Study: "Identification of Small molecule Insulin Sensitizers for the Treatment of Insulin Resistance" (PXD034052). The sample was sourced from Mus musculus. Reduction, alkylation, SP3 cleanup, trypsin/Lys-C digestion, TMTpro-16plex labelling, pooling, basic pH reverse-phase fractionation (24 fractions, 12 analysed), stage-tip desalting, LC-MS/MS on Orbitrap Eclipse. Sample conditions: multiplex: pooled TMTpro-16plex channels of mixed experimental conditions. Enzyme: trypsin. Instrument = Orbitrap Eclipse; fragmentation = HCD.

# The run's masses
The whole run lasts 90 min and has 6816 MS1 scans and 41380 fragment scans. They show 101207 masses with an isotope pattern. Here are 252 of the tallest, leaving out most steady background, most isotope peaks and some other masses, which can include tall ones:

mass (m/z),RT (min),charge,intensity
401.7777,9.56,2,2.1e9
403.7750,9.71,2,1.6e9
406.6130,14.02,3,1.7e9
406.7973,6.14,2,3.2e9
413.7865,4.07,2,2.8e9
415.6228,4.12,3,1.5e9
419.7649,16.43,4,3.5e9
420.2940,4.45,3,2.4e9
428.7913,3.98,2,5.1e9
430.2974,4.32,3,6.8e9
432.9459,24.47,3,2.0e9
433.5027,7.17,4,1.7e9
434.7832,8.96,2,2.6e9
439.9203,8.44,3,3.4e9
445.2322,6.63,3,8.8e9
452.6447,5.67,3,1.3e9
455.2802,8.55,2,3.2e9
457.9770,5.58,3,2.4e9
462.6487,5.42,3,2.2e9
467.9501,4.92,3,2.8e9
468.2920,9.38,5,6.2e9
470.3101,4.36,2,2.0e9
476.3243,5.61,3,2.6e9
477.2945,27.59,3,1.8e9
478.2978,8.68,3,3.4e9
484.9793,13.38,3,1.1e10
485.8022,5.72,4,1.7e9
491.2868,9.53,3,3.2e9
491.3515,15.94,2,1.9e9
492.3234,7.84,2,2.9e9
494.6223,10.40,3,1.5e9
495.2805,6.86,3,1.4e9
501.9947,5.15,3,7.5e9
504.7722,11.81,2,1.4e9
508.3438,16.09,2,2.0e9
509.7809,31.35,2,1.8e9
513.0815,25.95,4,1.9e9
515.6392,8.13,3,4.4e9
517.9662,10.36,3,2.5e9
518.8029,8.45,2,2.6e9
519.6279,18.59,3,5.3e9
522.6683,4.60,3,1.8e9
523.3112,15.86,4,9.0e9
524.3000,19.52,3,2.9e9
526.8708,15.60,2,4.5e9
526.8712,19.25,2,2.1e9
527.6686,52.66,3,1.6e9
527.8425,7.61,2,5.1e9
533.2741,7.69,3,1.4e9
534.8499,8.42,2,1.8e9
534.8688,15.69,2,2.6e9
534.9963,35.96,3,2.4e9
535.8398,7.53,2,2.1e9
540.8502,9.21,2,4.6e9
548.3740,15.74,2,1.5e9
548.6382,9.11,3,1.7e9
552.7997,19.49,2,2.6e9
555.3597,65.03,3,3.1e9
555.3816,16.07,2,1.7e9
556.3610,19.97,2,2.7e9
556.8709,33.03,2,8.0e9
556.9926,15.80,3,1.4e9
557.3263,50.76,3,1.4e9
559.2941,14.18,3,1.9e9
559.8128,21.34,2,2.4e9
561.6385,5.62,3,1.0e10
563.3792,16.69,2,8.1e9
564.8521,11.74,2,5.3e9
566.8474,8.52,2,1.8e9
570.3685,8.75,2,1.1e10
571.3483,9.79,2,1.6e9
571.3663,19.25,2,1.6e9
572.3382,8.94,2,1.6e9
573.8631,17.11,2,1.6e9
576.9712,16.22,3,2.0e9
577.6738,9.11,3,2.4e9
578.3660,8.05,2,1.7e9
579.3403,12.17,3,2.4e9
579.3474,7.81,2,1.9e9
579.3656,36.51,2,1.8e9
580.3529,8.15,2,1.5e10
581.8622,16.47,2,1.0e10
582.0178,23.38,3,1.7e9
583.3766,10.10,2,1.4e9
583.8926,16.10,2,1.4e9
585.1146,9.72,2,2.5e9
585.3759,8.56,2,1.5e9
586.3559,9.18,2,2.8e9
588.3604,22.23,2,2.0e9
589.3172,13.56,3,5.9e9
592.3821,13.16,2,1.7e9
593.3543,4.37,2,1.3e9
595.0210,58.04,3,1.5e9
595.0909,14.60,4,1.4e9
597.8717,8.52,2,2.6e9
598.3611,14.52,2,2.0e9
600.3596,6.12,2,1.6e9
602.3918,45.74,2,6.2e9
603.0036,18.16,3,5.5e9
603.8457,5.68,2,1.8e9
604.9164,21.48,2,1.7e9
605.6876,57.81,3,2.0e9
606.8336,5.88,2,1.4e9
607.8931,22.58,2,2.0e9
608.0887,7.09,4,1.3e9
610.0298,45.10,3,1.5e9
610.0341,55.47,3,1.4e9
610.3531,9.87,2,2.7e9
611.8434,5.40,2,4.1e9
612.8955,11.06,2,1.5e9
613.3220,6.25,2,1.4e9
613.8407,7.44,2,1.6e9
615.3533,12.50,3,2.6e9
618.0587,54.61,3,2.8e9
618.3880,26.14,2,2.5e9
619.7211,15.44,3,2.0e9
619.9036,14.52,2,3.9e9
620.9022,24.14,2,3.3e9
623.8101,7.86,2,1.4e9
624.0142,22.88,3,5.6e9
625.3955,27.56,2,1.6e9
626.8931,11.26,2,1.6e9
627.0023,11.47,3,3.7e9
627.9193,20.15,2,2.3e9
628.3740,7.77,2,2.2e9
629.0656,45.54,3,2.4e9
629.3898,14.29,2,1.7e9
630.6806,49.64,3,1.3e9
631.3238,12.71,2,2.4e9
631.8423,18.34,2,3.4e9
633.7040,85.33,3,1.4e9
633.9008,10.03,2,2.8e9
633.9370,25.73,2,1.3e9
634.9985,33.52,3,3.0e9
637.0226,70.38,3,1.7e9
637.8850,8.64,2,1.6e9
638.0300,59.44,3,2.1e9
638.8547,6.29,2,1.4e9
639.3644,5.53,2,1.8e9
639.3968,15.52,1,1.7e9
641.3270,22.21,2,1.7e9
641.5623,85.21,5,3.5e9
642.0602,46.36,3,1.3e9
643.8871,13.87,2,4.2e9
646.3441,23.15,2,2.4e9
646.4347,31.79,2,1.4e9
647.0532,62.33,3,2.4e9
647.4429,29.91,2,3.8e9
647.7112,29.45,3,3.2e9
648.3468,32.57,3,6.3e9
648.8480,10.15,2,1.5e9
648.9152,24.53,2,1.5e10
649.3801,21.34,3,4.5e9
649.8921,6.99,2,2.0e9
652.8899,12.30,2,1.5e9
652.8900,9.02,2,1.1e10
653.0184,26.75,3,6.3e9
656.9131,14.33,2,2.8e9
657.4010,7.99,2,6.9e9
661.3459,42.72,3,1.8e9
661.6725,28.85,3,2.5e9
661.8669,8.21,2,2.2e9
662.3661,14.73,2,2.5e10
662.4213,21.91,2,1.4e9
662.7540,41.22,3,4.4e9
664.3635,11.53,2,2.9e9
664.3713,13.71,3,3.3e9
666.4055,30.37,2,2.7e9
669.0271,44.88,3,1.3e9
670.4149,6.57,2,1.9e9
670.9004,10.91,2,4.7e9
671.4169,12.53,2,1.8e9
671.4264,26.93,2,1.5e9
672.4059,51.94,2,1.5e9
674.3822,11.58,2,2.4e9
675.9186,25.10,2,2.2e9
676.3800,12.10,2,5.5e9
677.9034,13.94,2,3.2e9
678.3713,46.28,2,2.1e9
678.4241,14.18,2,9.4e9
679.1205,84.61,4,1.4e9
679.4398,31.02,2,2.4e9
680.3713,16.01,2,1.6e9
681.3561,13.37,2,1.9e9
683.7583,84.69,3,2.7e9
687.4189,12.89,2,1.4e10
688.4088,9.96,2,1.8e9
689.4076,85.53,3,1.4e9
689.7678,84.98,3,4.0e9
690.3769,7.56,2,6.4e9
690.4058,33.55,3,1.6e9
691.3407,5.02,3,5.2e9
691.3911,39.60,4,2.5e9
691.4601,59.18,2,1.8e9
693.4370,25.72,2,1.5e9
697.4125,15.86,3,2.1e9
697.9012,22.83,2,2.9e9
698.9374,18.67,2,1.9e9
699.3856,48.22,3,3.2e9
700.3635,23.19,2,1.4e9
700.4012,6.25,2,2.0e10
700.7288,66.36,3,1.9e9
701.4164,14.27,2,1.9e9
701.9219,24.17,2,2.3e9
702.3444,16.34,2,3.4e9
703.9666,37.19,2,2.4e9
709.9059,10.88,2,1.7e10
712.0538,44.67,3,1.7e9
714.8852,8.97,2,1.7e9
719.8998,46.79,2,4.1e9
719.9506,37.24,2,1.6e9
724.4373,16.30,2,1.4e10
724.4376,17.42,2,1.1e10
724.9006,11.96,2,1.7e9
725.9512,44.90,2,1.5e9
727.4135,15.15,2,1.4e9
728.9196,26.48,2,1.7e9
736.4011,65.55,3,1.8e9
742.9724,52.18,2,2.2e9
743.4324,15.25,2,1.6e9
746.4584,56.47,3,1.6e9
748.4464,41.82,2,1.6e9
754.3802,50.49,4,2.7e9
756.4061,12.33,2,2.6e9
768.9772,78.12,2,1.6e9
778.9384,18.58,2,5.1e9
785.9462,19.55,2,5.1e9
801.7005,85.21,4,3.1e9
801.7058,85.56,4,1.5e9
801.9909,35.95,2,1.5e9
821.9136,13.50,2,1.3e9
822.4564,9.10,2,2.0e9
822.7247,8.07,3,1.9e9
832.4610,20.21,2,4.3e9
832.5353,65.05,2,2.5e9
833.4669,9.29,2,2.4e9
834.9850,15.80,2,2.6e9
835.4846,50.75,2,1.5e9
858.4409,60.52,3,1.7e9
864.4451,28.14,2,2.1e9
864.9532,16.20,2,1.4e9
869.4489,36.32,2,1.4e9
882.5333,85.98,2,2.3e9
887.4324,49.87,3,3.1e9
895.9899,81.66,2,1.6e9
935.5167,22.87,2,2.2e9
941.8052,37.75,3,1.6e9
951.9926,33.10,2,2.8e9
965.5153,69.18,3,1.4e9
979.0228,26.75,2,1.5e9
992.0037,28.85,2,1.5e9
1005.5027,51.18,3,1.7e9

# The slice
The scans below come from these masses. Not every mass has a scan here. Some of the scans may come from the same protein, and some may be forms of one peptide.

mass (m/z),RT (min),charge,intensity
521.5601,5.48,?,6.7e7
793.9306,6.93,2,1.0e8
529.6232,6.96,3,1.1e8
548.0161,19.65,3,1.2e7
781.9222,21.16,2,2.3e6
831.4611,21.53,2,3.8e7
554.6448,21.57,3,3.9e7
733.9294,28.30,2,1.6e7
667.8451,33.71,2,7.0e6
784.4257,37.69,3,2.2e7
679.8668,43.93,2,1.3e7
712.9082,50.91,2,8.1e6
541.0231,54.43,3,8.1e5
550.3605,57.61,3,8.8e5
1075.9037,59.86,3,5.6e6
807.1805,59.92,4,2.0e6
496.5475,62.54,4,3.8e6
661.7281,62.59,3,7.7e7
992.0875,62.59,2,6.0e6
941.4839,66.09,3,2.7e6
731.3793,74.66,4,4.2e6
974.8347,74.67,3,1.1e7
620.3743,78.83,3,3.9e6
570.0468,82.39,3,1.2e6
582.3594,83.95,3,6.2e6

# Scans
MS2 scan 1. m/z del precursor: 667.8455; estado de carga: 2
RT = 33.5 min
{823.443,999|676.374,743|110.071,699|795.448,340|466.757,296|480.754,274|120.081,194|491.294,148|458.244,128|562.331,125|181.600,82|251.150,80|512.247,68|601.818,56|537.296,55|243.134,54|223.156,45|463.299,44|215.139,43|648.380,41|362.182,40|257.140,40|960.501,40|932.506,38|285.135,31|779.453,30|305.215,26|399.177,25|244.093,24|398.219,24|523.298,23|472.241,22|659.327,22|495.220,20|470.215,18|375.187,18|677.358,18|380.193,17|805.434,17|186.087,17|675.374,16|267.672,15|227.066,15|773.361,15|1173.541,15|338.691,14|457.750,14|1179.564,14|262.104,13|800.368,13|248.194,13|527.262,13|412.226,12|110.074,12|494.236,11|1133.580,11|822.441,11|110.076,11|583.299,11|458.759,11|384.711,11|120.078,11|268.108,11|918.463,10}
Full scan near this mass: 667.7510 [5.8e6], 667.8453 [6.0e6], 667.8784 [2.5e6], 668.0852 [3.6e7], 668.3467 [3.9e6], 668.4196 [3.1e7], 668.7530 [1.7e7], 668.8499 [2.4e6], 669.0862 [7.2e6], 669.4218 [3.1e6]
Assigned peaks:
mz,ion
110.071,imm. H
120.081,imm. F
186.087,int. AN
215.139,int. LE-CO
223.156,int. HL-CO
243.134,int. LE
244.093,y2-H2O
251.150,int. HL
257.140,int. FH-CO
262.104,y2
285.135,int. FH
305.215,tag ion
362.182,int. HLE-H2O
375.187,y3
380.193,int. HLE
398.219,int. FHL
399.177,int. NFH
463.299,a1
470.215,int. ANFH
472.241,b5-NH3 2+
480.754,b5 2+
491.294,b1
494.236,y4-H2O
495.220,y4-NH3
512.247,y4
527.262,int. FHLE
537.296,b6 2+
562.331,b2
601.818,b7 2+
648.380,a3
676.374,b3
773.361,y6
795.448,a4
805.434,b4-H2O
823.443,b4
932.506,a5
960.501,b5
Best candidate: [TMTpro]-WANFHLEN
Posterior probability: 99%
Could also be: none
From: Plastin-3 (Pls3, Q99K51)

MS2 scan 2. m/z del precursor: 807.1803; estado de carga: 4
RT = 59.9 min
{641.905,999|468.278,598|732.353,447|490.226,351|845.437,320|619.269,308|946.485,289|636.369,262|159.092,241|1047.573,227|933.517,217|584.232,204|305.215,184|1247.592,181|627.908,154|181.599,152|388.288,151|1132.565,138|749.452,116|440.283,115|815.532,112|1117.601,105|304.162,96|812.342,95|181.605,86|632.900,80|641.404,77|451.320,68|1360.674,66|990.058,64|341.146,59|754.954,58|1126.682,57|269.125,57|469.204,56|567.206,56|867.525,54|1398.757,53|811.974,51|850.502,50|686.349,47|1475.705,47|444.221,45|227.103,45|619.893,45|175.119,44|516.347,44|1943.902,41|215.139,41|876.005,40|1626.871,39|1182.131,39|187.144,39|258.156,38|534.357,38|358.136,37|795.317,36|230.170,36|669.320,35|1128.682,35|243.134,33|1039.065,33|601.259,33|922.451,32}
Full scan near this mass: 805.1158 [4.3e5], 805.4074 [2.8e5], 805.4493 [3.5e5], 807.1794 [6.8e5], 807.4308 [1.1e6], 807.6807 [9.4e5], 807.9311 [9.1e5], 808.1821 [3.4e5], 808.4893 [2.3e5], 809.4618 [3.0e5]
Assigned peaks:
mz,ion
159.092,imm. W
175.119,y1
187.144,int. LT-CO
215.139,int. LT
227.103,int. PE
243.134,int. LE
304.162,y2
305.215,tag ion
341.146,int. PEN
358.136,int. NQD
440.283,a1
468.278,b1
469.204,int. PENQ
490.226,y4
516.347,int. TK[TMTpro]-H2O
534.357,int. TK[TMTpro]
584.232,int. PENQD
601.259,y5-H2O
619.269,y5
632.900,b6-H2O 2+
636.369,b3
641.905,b6 2+
732.353,y6
749.452,b4
754.954,b8 2+
811.974,b9 2+
815.532,int. PALTK[TMTpro]
845.437,y7
850.502,b5
876.005,b10 2+
933.517,b11 2+
946.485,y8
990.058,b12 2+
1039.065,b13-NH3 2+
1047.573,b13 2+
1132.565,y9
1182.131,b15-H2O 2+
1247.592,y10
1360.674,y11
1475.705,y12
1943.902,y16
Best candidate: [TMTpro]-YPALTK[TMTpro]PENQDIDWTLLEGET[Formyl]R
Posterior probability: 90%
Could also be: none
From: Plastin-3 (Pls3, Q99K51)

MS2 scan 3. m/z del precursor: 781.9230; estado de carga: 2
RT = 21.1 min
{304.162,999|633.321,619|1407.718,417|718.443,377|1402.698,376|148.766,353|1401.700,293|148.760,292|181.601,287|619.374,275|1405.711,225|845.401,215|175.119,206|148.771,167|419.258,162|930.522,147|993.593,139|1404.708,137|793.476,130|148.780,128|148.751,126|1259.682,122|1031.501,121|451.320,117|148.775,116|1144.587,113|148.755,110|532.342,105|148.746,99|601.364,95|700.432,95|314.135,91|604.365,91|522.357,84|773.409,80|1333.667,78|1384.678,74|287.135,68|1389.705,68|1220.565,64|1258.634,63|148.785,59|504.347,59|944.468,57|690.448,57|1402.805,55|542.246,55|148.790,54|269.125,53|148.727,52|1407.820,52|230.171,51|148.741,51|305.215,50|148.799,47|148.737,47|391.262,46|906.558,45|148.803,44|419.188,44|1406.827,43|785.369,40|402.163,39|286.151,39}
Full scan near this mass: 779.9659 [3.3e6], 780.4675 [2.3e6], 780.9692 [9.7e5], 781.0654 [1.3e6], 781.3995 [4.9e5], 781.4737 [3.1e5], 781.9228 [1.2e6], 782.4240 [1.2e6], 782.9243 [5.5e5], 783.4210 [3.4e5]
Assigned peaks:
mz,ion
175.119,y1
286.151,y2-H2O
287.135,y2-NH3
304.162,y2
305.215,tag ion
314.135,int. PDT
391.262,a1
402.163,y3-NH3
419.188,y3
419.258,b1
504.347,a2
532.342,b2
542.246,int. PDTID
601.364,b3-H2O
619.374,b3
633.321,y5
690.448,a4
700.432,b4-H2O
718.443,b4
773.409,precursor-NH3 2+
845.401,y7
930.522,b6
944.468,y8
1031.501,y9
1144.587,y10
1259.682,b9
Best candidate: [TMTpro]-NLSVPDTIDER
Posterior probability: 99%
Could also be: none
From: Plastin-3 (Pls3, Q99K51) (or a close relative)

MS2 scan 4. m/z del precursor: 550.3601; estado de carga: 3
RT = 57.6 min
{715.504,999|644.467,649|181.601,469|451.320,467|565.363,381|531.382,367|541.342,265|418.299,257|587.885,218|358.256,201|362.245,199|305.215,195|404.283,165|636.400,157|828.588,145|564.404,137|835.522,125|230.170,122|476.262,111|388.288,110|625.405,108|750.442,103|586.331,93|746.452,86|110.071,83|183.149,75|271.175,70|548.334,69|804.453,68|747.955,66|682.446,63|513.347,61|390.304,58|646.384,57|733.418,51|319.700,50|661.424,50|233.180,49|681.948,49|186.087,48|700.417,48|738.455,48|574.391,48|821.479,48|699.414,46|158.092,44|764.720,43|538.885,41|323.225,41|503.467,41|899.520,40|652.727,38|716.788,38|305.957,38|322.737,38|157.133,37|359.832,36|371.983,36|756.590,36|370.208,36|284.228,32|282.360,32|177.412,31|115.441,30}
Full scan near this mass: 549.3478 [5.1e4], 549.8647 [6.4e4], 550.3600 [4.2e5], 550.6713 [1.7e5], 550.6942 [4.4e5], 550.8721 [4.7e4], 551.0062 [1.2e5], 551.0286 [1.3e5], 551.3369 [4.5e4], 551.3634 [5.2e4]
Assigned peaks:
mz,ion
158.092,int. AN-CO
186.087,int. AN
305.215,tag ion
370.208,int. ALAN
390.304,a1
418.299,b1
451.320,y1
531.382,b2
548.334,y2-NH3
565.363,y2
636.400,y3
644.467,b3
715.504,b4
733.418,y4-NH3
750.442,y4
804.453,y5-NH3
821.479,y5
828.588,b5
Best candidate: [TMTpro]-IILALANANK[TMTpro]
Posterior probability: 99%
Could also be: none
From: Serine-protein kinase ATM (Atm, Q62388)

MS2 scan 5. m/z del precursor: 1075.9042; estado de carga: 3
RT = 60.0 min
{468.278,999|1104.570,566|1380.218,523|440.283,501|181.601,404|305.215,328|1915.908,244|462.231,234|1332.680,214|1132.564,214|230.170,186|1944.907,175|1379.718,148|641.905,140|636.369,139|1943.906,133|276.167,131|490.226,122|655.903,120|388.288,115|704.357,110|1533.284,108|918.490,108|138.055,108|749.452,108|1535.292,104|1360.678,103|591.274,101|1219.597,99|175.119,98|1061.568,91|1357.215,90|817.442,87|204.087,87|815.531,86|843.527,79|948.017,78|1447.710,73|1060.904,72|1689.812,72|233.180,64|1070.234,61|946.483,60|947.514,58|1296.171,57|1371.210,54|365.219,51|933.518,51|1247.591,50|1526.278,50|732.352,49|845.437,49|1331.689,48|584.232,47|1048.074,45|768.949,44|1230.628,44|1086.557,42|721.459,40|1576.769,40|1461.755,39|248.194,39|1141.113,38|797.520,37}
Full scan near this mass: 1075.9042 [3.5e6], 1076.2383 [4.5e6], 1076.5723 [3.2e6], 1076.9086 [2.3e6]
The same neutral mass as scan 2, at another charge and at about the same time. A modification may sit on another residue here, which would move the fragments between the two sites. The peaks in common include scan 2's b1, b3, b4 and y1.
Assigned peaks:
mz,ion
175.119,y1
276.167,y2
305.215,tag ion
440.283,a1
462.231,y4
468.278,b1
584.232,int. PENQD
591.274,y5
636.369,b3
655.903,b6 2+
704.357,y6
721.459,a4
749.452,b4
768.949,b8 2+
817.442,y7
843.527,int. PALT[Formyl]K[TMTpro]
918.490,y8
947.514,b11 2+
948.017,b11 2+ isotope
1061.568,b13 2+
1070.234,precursor-NH3 3+
1086.557,y9-H2O
1104.570,y9
1219.597,y10
1332.680,y11
1371.210,y21-NH3 2+
1379.718,y21 2+
1447.710,y12
1689.812,y14
1915.908,y16
Best candidate: [TMTpro]-YPALT[Formyl]K[TMTpro]PENQDIDWTLLEGETR
Posterior probability: 85%
Could also be: none
From: Plastin-3 (Pls3, Q99K51)

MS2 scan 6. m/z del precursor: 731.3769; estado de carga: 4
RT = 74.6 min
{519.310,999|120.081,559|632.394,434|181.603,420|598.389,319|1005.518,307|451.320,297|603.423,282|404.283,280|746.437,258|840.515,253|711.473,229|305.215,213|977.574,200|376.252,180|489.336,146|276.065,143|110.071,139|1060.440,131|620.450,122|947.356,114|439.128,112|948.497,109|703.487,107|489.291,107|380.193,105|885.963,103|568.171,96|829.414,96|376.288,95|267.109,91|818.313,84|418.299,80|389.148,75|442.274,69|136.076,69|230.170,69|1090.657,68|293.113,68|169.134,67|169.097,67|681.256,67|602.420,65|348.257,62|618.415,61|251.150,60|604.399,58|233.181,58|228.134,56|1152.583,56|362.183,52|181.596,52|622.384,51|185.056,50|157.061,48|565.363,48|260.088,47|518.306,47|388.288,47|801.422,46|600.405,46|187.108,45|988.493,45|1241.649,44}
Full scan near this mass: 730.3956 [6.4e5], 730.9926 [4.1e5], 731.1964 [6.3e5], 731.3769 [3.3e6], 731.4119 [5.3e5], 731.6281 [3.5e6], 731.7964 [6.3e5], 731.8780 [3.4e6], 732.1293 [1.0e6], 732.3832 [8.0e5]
Assigned peaks:
mz,ion
110.071,imm. H
120.081,imm. F
136.076,imm. Y
228.134,int. LN
251.150,int. LH
260.088,int. SN[Deamidated]G
267.109,int. HE
276.065,int. C[Carbamidomethyl]D
293.113,int. YE
305.215,tag ion
362.183,int. ELH-H2O
376.288,a1
380.193,int. ELH
389.148,int. IC[Carbamidomethyl]D
404.283,b1
439.128,int. C[Carbamidomethyl]DY
451.320,y1
489.291,y5 2+
519.310,b2
568.171,int. C[Carbamidomethyl]DYE
598.389,y2
604.399,a3
632.394,b3
711.473,y3
746.437,b4
829.414,y10 2+
840.515,y4
885.963,y11 2+
948.497,b6
977.574,y5
988.493,b7-NH3
1005.518,b7
1090.657,y6
1152.583,b8
Best candidate: [TMTpro]-VDLNSN[Deamidated]GFIC[Carbamidomethyl]DYELHELFK[TMTpro]
Posterior probability: 95%
Could also be: none
From: Plastin-3 (Pls3, Q99K51)

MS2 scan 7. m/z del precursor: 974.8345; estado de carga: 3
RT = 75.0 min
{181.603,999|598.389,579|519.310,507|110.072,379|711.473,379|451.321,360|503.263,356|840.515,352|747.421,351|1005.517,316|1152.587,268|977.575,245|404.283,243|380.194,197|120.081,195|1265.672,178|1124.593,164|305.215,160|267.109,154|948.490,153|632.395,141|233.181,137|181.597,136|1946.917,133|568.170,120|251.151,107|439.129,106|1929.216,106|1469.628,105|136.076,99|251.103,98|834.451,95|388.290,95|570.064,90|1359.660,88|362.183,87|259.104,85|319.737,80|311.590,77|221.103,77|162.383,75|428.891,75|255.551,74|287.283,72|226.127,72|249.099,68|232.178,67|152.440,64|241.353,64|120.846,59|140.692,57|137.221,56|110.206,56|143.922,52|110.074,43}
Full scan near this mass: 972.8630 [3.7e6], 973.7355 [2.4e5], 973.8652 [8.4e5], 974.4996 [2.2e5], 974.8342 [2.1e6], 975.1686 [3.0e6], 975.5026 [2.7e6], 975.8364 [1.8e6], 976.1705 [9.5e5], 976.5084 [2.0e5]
Same neutral mass as scan 6, in a different charge state and at about the same time. A modification may sit on another residue here, which would move the fragments between the two sites. The peaks in common include scan 6's b6, b7, b8, y1, y2, y3, y4 and y5.
Assigned peaks:
mz,ion
110.072,imm. H
120.081,imm. F
136.076,imm. Y
249.099,int. HE-H2O
251.151,int. LH
259.104,int. SNG
267.109,int. HE
305.215,tag ion
362.183,int. ELH-H2O
380.194,int. ELH
404.283,b1
439.129,int. C[Carbamidomethyl]DY
451.321,y1
519.310,b2
568.170,int. C[Carbamidomethyl]DYE
598.389,y2
632.395,b3
711.473,y3
747.421,b4
834.451,b5
840.515,y4
948.490,b6
977.575,y5
1005.517,b7
1124.593,a8
1152.587,b8
1265.672,b9
Best candidate: [TMTpro]-VDLN[Deamidated]SNGFIC[Carbamidomethyl]DYELHELFK[TMTpro]
Posterior probability: 99%
Could also be: none
From: Plastin-3 (Pls3, Q99K51)

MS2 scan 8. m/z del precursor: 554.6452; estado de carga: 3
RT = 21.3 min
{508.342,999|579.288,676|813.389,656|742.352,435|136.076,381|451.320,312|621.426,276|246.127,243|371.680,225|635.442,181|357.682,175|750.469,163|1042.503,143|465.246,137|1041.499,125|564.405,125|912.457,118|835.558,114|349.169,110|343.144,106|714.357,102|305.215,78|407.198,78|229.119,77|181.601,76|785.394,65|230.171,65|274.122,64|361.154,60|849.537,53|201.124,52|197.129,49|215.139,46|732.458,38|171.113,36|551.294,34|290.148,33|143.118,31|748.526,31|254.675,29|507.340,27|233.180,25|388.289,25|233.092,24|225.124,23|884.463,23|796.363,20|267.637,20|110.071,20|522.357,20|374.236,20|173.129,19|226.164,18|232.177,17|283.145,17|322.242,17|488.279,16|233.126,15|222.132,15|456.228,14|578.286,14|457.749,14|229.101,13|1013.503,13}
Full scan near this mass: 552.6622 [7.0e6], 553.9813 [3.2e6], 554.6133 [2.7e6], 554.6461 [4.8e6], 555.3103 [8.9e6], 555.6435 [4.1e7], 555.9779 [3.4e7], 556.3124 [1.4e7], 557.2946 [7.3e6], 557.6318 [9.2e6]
Assigned peaks:
mz,ion
136.076,imm. Y
143.118,int. AV-CO
171.113,int. AV
201.124,int. VE-CO
226.164,y1 2+
229.119,int. VE
254.675,y2 2+
305.215,tag ion
451.320,y1
465.246,b1
508.342,y2
551.294,a2
579.288,b2
621.426,y3
714.357,a3
732.458,y4-H2O
742.352,b3
750.469,y4
785.394,a4
796.363,b4-NH3
813.389,b4
849.537,y5
884.463,a5
912.457,b5
1013.503,a6
1041.499,b6
1042.503,b6 isotope
Best candidate: [TMTpro]-C[Carbamidomethyl]NYAVELGK[TMTpro]
Posterior probability: 99%
Could also be: none
From: Plastin-3 (Pls3, Q99K51) (or a close relative)

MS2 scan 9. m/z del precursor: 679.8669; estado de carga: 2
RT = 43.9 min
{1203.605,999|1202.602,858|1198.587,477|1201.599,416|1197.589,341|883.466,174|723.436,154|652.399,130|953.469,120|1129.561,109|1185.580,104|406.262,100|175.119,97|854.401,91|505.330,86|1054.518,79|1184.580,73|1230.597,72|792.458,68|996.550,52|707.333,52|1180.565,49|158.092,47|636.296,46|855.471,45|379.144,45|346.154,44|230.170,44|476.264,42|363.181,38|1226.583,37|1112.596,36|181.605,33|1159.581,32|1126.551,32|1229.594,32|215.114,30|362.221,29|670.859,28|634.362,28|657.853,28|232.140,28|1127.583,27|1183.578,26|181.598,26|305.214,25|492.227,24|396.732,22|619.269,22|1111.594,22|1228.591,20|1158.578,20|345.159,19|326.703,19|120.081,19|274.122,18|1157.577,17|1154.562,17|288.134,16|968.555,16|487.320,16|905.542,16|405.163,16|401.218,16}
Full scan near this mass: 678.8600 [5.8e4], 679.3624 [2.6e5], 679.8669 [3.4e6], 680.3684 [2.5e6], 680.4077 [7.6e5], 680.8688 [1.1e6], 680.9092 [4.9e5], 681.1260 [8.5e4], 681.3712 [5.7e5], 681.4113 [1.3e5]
Assigned peaks:
mz,ion
120.081,imm. F
158.092,y1-NH3
175.119,y1
215.114,y2-NH3
232.140,y2
305.214,tag ion
345.159,int. AC[Carbamidomethyl]L
346.154,y3-NH3
363.181,y3
379.144,int. FAC[Carbamidomethyl]
405.163,int. C[Carbamidomethyl]LM
406.262,b1
476.264,y4
487.320,b2-H2O
492.227,int. FAC[Carbamidomethyl]L
505.330,b2
619.269,y5-NH3
636.296,y5
652.399,b3
670.859,precursor-H2O 2+
707.333,y6
723.436,b4
854.401,y7
855.471,a5
883.466,b5
953.469,y8
968.555,a6
996.550,b6
1127.583,b7
Best candidate: [TMTpro]-TVFAC[Carbamidomethyl]LMGR
Posterior probability: 99%
Could also be: none
From: Plastin-3 (Pls3, Q99K51)

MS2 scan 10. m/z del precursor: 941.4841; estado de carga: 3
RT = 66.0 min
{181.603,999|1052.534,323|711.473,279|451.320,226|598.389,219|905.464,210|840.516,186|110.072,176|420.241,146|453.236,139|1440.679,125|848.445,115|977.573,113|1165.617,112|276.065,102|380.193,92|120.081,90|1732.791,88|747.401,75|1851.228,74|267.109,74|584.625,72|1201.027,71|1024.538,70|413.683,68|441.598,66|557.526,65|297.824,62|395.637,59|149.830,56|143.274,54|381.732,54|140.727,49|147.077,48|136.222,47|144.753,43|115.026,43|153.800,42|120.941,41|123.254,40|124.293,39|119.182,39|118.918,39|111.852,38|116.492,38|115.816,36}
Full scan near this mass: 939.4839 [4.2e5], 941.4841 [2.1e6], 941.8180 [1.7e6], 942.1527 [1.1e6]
Relative to scan 6, the neutral mass is about 100.05 Da lighter. Recurring here: scan 6's y1, y2, y3, y4 and y5. Shifted by that mass: scan 6's b6 to 848.445 (b5 here), b7 to 905.464 (b6 here), b8 to 1052.534 (b7 here).
Assigned peaks:
mz,ion
110.072,imm. H
120.081,imm. F
267.109,int. HE
276.065,int. C[Carbamidomethyl]D
380.193,int. ELH
420.241,b1
451.320,y1
598.389,y2
711.473,y3
840.516,y4
848.445,b5
905.464,b6
977.573,y5
1024.538,a7
1052.534,b7
1165.617,b8
1440.679,b10
1732.791,b12
Best candidate: [TMTpro]-DLNSNGFIC[Carbamidomethyl]DYELHELFK[TMTpro]
Posterior probability: 99%
Could also be: none
From: Plastin-3 (Pls3, Q99K51)

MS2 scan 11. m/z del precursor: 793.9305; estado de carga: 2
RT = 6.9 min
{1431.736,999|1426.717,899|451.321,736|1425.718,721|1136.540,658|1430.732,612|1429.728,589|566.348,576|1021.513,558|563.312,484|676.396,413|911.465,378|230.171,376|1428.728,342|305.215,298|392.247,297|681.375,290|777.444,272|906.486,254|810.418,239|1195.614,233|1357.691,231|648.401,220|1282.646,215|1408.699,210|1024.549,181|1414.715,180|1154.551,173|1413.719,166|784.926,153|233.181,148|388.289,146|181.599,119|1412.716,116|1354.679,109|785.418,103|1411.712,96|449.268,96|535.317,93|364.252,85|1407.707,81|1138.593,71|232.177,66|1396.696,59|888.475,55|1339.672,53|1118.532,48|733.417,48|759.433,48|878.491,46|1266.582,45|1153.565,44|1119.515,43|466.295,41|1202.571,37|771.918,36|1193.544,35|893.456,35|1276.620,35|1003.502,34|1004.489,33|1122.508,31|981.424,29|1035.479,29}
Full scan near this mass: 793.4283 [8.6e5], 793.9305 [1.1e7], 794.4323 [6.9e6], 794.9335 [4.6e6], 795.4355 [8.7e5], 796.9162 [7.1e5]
Assigned peaks:
mz,ion
305.215,tag ion
364.252,a1
392.247,b1
449.268,b2
451.321,y1
535.317,a3
563.312,b3
566.348,y2
648.401,a4
676.396,b4
681.375,y3
759.433,b5-H2O
777.444,b5
784.926,precursor-H2O 2+
785.418,precursor-NH3 2+
810.418,y4
878.491,a6
888.475,b6-H2O
893.456,y5-H2O
906.486,b6
911.465,y5
1003.502,b7-H2O
1004.489,b7-NH3
1021.513,b7
1024.549,y6
1118.532,b8-H2O
1119.515,b8-NH3
1136.540,b8
1138.593,y7
1195.614,y8
Best candidate: [TMTpro]-SGNLTEDDK[TMTpro]
Posterior probability: 99%
Could also be: none
From: Plastin-3 (Pls3, Q99K51)

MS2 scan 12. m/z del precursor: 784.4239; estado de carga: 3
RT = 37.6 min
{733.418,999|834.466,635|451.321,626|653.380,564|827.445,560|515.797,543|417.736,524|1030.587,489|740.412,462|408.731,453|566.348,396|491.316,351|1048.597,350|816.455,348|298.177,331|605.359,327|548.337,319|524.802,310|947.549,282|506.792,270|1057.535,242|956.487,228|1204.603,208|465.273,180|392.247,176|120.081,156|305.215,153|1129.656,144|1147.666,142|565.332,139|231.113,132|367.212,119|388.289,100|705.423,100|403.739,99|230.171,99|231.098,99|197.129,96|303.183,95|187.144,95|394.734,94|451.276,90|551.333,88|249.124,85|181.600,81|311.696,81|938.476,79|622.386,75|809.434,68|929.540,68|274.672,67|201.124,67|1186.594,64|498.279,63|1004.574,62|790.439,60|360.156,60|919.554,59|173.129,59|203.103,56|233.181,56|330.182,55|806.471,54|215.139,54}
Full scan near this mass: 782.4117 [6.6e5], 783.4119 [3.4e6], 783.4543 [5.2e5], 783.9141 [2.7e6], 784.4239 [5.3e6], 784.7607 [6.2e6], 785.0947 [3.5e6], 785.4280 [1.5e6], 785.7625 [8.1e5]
Assigned peaks:
mz,ion
120.081,imm. F
173.129,int. TV-CO
187.144,int. TL-CO
197.129,int. TL-H2O
201.124,int. TV
203.103,int. TE-CO
215.139,int. TL
231.098,int. TE
231.113,int. FT-H2O
249.124,int. FT
274.672,y2-H2O 2+
305.215,tag ion
392.247,b1
451.321,y1
491.316,b2
548.337,b3
566.348,y2
605.359,b4
653.380,y3
705.423,a5
733.418,b5
740.412,y4
806.471,a6
809.434,y5-H2O
816.455,b6-H2O
827.445,y5
834.466,b6
919.554,a7
929.540,b7-H2O
938.476,y6-H2O
947.549,b7
956.487,y6
1030.587,b8-H2O
1048.597,b8
1057.535,y7
1129.656,b9-H2O
1147.666,b9
1186.594,y8-H2O
1204.603,y8
Best candidate: [TMTpro]-SVGGQTLTVFTESSSDK[TMTpro]
Posterior probability: 99%
Could also be: none
From: General transcription factor IIF subunit 2 (Gtf2f2, Q8R0A0)

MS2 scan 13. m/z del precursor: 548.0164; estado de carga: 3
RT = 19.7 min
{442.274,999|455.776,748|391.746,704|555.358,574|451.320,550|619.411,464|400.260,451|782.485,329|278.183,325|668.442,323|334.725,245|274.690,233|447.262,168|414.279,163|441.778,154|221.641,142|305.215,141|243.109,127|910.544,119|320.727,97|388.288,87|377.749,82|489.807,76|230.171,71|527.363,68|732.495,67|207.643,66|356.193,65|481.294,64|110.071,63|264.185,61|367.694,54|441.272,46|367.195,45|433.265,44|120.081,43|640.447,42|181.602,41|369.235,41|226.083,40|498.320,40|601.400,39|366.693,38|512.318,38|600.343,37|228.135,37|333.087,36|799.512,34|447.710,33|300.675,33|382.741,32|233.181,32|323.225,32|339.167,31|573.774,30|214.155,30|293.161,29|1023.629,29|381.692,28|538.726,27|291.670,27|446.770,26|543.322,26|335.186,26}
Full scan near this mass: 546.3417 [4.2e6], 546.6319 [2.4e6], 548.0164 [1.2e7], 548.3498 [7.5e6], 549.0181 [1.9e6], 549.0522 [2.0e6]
Assigned peaks:
mz,ion
110.071,imm. H
221.641,b1 2+
228.135,int. LN
243.109,int. NQ
274.690,y2 2+
278.183,b2 2+
305.215,tag ion
334.725,b3 2+
356.193,int. LNQ
382.741,b4-H2O 2+
391.746,b4 2+
414.279,a1
442.274,b1
446.770,b5-H2O 2+
447.262,b5-NH3 2+
451.320,y1
455.776,b5 2+
512.318,b6 2+
527.363,a2
555.358,b2
601.400,y3-H2O
619.411,y3
640.447,a3
668.442,b3
732.495,y4
782.485,b4
910.544,b5
1023.629,b6
Best candidate: [TMTpro]-HLLNQIAPK[TMTpro]
Posterior probability: 99%
Could also be: none
From: Plastin-3 (Pls3, Q99K51) (or a close relative)

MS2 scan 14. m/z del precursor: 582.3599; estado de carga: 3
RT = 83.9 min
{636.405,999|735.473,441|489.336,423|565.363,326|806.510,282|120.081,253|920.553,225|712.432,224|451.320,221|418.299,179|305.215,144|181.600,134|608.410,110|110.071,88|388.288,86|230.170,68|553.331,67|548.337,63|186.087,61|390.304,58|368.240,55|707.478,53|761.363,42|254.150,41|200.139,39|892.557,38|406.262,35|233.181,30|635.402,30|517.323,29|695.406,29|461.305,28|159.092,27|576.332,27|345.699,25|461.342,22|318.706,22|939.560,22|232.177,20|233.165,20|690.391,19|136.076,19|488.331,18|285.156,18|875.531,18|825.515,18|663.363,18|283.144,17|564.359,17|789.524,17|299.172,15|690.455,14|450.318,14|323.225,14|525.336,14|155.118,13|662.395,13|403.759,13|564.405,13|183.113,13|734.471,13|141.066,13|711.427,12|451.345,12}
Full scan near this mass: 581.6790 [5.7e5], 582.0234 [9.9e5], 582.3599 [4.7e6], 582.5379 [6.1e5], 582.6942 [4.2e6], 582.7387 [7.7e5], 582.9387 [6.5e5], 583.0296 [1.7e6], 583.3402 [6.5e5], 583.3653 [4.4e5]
Assigned peaks:
mz,ion
120.081,imm. F
186.087,int. AN
285.156,int. VAN
299.172,int. ANL
305.215,tag ion
390.304,a1
418.299,b1
451.320,y1
461.342,a2
489.336,b2
548.337,y2-NH3
565.363,y2
608.410,a3
636.405,b3
695.406,y3-NH3
707.478,a4
712.432,y3
735.473,b4
806.510,b5
825.515,y4
892.557,a6
920.553,b6
939.560,y5
Best candidate: [TMTpro]-LAFVANLFNK[TMTpro]
Posterior probability: 99%
Could also be: none
From: Plastin-3 (Pls3, Q99K51)

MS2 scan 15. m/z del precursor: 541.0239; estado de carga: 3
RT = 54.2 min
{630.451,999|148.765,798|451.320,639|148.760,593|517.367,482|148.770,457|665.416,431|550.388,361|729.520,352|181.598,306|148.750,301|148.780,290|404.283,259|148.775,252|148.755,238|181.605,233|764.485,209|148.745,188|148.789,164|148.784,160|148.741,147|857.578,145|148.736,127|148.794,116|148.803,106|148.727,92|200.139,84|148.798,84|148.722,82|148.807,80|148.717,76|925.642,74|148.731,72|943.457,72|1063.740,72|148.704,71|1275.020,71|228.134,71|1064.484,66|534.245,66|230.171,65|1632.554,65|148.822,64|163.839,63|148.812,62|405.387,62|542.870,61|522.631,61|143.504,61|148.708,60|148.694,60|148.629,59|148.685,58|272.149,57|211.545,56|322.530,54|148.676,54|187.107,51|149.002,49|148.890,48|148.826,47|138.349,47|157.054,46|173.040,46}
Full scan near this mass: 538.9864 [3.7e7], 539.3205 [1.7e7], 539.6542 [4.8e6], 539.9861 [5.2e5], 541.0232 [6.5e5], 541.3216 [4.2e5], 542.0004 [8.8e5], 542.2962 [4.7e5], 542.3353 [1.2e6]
Assigned peaks:
mz,ion
404.283,b1
451.320,y1
517.367,b2
550.388,y2
630.451,b3
665.416,y3
729.520,b4
764.485,y4
857.578,b5
Best candidate: [TMTpro]-VLLVQVDVK[TMTpro]
Posterior probability: 99%
Could also be: none
From: DNA excision repair protein ERCC-1 (Ercc1, P07903)

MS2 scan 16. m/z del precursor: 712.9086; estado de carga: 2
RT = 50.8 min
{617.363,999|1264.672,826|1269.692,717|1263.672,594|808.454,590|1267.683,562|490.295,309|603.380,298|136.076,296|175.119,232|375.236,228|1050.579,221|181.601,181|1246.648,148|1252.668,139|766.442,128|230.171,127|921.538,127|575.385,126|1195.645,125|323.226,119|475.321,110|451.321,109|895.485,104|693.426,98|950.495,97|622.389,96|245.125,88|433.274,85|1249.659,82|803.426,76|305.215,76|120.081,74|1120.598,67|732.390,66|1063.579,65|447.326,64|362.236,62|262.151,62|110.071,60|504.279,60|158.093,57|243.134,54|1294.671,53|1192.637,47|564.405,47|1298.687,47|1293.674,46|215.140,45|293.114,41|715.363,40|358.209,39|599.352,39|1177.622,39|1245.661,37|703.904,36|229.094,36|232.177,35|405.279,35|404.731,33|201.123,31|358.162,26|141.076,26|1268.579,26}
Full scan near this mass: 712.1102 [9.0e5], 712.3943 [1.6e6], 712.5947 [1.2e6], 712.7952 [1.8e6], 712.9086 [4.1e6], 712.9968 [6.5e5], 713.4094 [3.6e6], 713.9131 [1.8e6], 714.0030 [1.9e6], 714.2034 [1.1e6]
Assigned peaks:
mz,ion
120.081,imm. F
158.093,y1-NH3
175.119,y1
245.125,y2-NH3
262.151,y2
305.215,tag ion
358.162,int. DIE
358.209,y3-NH3
362.236,b1
375.236,y3
447.326,a2
475.321,b2
504.279,y4
599.352,y5-H2O
617.363,y5
622.389,b3
693.426,b4
703.904,precursor-H2O 2+
715.363,y6-NH3
732.390,y6
803.426,y7
808.454,b5
921.538,b6
950.495,y8
1050.579,b7
1063.579,y9
Best candidate: [TMTpro]-GLFADIELSR
Posterior probability: 70%
Could also be: [TMTpro]-GLFADIEISR (30%)
From: Plastin-3 (Pls3, Q99K51) (or a close relative)

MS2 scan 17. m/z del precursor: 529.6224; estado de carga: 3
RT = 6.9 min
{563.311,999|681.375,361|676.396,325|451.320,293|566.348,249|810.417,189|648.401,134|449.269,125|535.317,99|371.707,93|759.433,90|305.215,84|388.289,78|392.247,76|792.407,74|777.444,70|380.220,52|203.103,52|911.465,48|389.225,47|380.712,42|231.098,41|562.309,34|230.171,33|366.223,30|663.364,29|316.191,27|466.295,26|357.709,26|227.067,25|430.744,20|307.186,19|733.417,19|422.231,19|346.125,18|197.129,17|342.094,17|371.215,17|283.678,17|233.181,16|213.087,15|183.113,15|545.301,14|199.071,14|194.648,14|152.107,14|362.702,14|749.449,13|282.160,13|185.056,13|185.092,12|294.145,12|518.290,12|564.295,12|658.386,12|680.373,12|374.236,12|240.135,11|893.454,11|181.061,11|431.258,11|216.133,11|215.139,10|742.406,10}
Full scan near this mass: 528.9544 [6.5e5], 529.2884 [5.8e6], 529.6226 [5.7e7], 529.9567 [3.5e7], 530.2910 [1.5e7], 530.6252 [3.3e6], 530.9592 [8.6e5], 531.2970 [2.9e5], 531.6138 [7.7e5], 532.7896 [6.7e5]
The same neutral mass as scan 11, at another charge and at about the same time. Shared peaks include scan 11's b3, b4, b5, y1, y2, y3, y4 and y5.
Assigned peaks:
mz,ion
197.129,int. LT-H2O
203.103,int. TE-CO
213.087,int. TE-H2O
215.139,int. LT
231.098,int. TE
283.678,y2 2+
305.215,tag ion
346.125,int. TED
392.247,b1
431.258,b2-H2O
449.269,b2
451.320,y1
535.317,a3
545.301,b3-H2O
563.311,b3
566.348,y2
648.401,a4
658.386,b4-H2O
663.364,y3-H2O
676.396,b4
681.375,y3
749.449,a5
759.433,b5-H2O
777.444,b5
792.407,y4-H2O
810.417,y4
893.454,y5-H2O
911.465,y5
Best candidate: [TMTpro]-SGNLTEDDK[TMTpro]
Posterior probability: 99%
Could also be: none
From: Plastin-3 (Pls3, Q99K51)

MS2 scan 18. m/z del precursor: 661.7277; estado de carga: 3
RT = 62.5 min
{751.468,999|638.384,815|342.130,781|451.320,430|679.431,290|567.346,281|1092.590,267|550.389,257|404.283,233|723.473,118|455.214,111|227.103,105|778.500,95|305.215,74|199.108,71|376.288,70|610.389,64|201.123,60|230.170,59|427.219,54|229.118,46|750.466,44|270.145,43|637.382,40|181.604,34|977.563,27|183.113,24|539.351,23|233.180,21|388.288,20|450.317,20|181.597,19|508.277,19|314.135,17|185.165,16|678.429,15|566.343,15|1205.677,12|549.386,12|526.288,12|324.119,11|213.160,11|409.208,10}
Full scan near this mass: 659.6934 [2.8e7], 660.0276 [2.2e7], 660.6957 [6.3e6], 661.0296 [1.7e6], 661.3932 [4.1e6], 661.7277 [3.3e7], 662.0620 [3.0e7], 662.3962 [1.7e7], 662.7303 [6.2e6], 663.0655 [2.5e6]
Assigned peaks:
mz,ion
185.165,int. LV-CO
199.108,int. PE-CO
201.123,int. DL-CO
213.160,int. LV
227.103,int. PE
229.118,int. DL
305.215,tag ion
324.119,int. PED-H2O
342.130,int. PED
376.288,a1
404.283,b1
451.320,y1
455.214,int. LPED
539.351,a2
550.389,y2
567.346,b2
610.389,a3
638.384,b3
679.431,y3
723.473,a4
751.468,b4
778.500,y4
977.563,b6
1092.590,b7
1205.677,b8
Best candidate: [TMTpro]-VYALPEDLVEVK[TMTpro]
Posterior probability: 99%
Could also be: none
From: Plastin-3 (Pls3, Q99K51)

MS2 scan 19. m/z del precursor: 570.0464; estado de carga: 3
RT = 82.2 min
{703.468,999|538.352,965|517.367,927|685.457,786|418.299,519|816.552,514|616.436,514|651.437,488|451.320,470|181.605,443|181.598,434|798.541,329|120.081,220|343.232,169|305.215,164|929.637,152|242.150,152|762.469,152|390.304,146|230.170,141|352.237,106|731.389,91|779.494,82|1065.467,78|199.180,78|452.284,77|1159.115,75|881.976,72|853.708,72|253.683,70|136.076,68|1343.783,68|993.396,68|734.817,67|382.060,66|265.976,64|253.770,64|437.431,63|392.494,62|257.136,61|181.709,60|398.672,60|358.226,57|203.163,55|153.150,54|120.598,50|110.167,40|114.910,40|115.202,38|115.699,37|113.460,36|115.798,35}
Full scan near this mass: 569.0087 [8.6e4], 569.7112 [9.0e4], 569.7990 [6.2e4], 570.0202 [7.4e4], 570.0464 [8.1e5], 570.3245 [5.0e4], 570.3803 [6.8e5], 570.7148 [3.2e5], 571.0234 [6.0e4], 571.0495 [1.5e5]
Assigned peaks:
mz,ion
242.150,int. LQ
305.215,tag ion
390.304,a1
418.299,b1
451.320,y1
517.367,b2
538.352,y2
616.436,b3
651.437,y3
685.457,b4-H2O
703.468,b4
762.469,y4-NH3
779.494,y4
798.541,b5-H2O
816.552,b5
929.637,b6
Best candidate: [TMTpro]-LVVSLLQLSK[TMTpro]
Posterior probability: 99%
Could also be: none
From: Serine-protein kinase ATM (Atm, Q62388)

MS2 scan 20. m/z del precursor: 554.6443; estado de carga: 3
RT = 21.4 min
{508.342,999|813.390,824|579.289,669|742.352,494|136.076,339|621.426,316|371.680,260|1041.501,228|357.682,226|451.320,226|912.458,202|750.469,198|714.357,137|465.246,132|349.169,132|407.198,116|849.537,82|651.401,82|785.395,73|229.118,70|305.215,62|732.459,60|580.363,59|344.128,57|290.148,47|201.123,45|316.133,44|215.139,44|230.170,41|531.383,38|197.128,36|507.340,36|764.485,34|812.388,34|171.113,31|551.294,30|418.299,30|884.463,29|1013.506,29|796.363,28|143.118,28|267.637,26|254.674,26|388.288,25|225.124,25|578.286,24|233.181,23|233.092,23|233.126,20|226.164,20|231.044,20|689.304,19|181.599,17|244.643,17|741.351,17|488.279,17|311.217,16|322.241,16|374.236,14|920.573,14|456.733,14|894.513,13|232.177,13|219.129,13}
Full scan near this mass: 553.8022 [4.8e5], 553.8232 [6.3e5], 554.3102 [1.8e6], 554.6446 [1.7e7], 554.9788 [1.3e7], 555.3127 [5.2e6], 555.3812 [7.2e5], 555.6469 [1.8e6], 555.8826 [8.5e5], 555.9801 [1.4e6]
Same precursor as scan 8 and at about the same time. Recurring here: scan 8's b6, y1, y1 2+, y2, y2 2+, y3, y4 and y5.
Assigned peaks:
mz,ion
136.076,imm. Y
143.118,int. AV-CO
171.113,int. AV
201.123,int. VE-CO
226.164,y1 2+
229.118,int. VE
254.674,y2 2+
305.215,tag ion
311.217,y3 2+
451.320,y1
465.246,b1
508.342,y2
551.294,a2
579.289,b2
621.426,y3
714.357,a3
732.459,y4-H2O
742.352,b3
750.469,y4
785.395,a4
796.363,b4-NH3
813.390,b4
849.537,y5
884.463,a5
912.458,b5
920.573,y6
1013.506,a6
1041.501,b6
Best candidate: [TMTpro]-C[Carbamidomethyl]NYAVELGK[TMTpro]
Posterior probability: 99%
Could also be: none
From: Plastin-3 (Pls3, Q99K51) (or a close relative)

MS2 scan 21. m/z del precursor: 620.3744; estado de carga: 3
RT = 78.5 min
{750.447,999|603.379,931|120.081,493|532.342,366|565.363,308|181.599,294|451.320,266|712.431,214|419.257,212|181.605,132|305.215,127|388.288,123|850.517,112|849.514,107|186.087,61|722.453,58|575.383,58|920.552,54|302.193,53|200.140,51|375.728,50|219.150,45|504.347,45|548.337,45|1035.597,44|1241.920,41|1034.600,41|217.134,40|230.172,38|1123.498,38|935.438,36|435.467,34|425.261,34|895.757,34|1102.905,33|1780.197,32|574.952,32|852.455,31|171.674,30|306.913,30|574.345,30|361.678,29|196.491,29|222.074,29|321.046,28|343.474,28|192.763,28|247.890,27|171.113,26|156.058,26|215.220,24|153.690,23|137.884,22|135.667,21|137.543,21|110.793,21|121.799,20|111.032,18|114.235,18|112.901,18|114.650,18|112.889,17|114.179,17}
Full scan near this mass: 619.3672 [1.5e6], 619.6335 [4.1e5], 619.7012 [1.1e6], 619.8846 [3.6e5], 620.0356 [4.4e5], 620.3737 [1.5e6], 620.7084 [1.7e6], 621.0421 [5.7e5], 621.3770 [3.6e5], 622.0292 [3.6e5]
Relative to scan 14, this peptide measures about 114.04 Da heavier. Shared peaks include scan 14's y1, y2 and y3. Moved by the same mass: that scan's b1 to 532.342 (b2 here), b2 to 603.379 (b3 here), b3 to 750.447 (b4 here), b4 to 849.514 (b5 here), b5 to 920.552 (b6 here).
Assigned peaks:
mz,ion
120.081,imm. F
171.113,int. VA
186.087,int. AN
305.215,tag ion
419.257,b1
451.320,y1
504.347,a2
532.342,b2
548.337,y2-NH3
565.363,y2
575.383,a3
603.379,b3
712.431,y3
722.453,a4
750.447,b4
849.514,b5
850.517,b5 isotope
920.552,b6
1034.600,b7
1035.597,b7 isotope
Best candidate: [TMTpro]-NLAFVANLFNK[TMTpro]
Posterior probability: 99%
Could also be: none
From: Plastin-3 (Pls3, Q99K51)

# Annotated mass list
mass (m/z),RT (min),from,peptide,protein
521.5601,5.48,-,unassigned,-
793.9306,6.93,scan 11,[TMTpro]-SGNLTEDDK[TMTpro],Pls3
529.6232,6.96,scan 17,[TMTpro]-SGNLTEDDK[TMTpro],Pls3
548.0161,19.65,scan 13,[TMTpro]-HLLNQIAPK[TMTpro],Pls3 (or a close relative)
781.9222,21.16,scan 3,[TMTpro]-NLSVPDTIDER,Pls3 (or a close relative)
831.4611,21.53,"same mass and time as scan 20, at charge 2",[TMTpro]-C[Carbamidomethyl]NYAVELGK[TMTpro],Pls3 (or a close relative)
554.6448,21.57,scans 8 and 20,[TMTpro]-C[Carbamidomethyl]NYAVELGK[TMTpro],Pls3 (or a close relative)
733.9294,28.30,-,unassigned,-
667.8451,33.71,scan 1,[TMTpro]-WANFHLEN,Pls3
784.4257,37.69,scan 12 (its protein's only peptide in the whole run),[TMTpro]-SVGGQTLTVFTESSSDK[TMTpro],Gtf2f2 (rests on one peptide)
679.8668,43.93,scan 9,[TMTpro]-TVFAC[Carbamidomethyl]LMGR,Pls3
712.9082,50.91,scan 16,[TMTpro]-GLFADIELSR (I or L uncertain),Pls3 (or a close relative)
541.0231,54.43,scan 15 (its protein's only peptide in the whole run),[TMTpro]-VLLVQVDVK[TMTpro],Ercc1 (rests on one peptide)
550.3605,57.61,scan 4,[TMTpro]-IILALANANK[TMTpro],Atm
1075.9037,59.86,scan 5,[TMTpro]-YPALT[Formyl]K[TMTpro]PENQDIDWTLLEGETR,Pls3
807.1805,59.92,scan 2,[TMTpro]-YPALTK[TMTpro]PENQDIDWTLLEGET[Formyl]R,Pls3
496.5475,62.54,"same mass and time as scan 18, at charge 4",[TMTpro]-VYALPEDLVEVK[TMTpro],Pls3
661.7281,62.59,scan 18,[TMTpro]-VYALPEDLVEVK[TMTpro],Pls3
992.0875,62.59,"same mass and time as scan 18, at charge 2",[TMTpro]-VYALPEDLVEVK[TMTpro],Pls3
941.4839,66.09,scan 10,[TMTpro]-DLNSNGFIC[Carbamidomethyl]DYELHELFK[TMTpro],Pls3
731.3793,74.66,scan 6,[TMTpro]-VDLNSN[Deamidated]GFIC[Carbamidomethyl]DYELHELFK[TMTpro],Pls3
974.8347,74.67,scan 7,[TMTpro]-VDLN[Deamidated]SNGFIC[Carbamidomethyl]DYELHELFK[TMTpro],Pls3
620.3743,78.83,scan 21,[TMTpro]-NLAFVANLFNK[TMTpro],Pls3
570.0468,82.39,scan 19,[TMTpro]-LVVSLLQLSK[TMTpro],Atm
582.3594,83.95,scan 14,[TMTpro]-LAFVANLFNK[TMTpro],Pls3

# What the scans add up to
- Scans 1, 2, 3, 5, 6, 7, 8, 9, 10, 11, 13, 14, 16, 17, 18, 20 and 21: 13 peptides of Plastin-3 (Pls3, Q99K51). These scans cover residues 24-42, 171-181, 238-247, 276-283, 304-312, 366-398, 463-471, 574-582, 600-611 and 617-625 of its 630 residues. 4 of the peptides could also come from a close relative.
- Scans 4 and 19: 2 peptides of Serine-protein kinase ATM (Atm, Q62388). These scans cover residues 1653-1662 and 2569-2578 of its 3066 residues.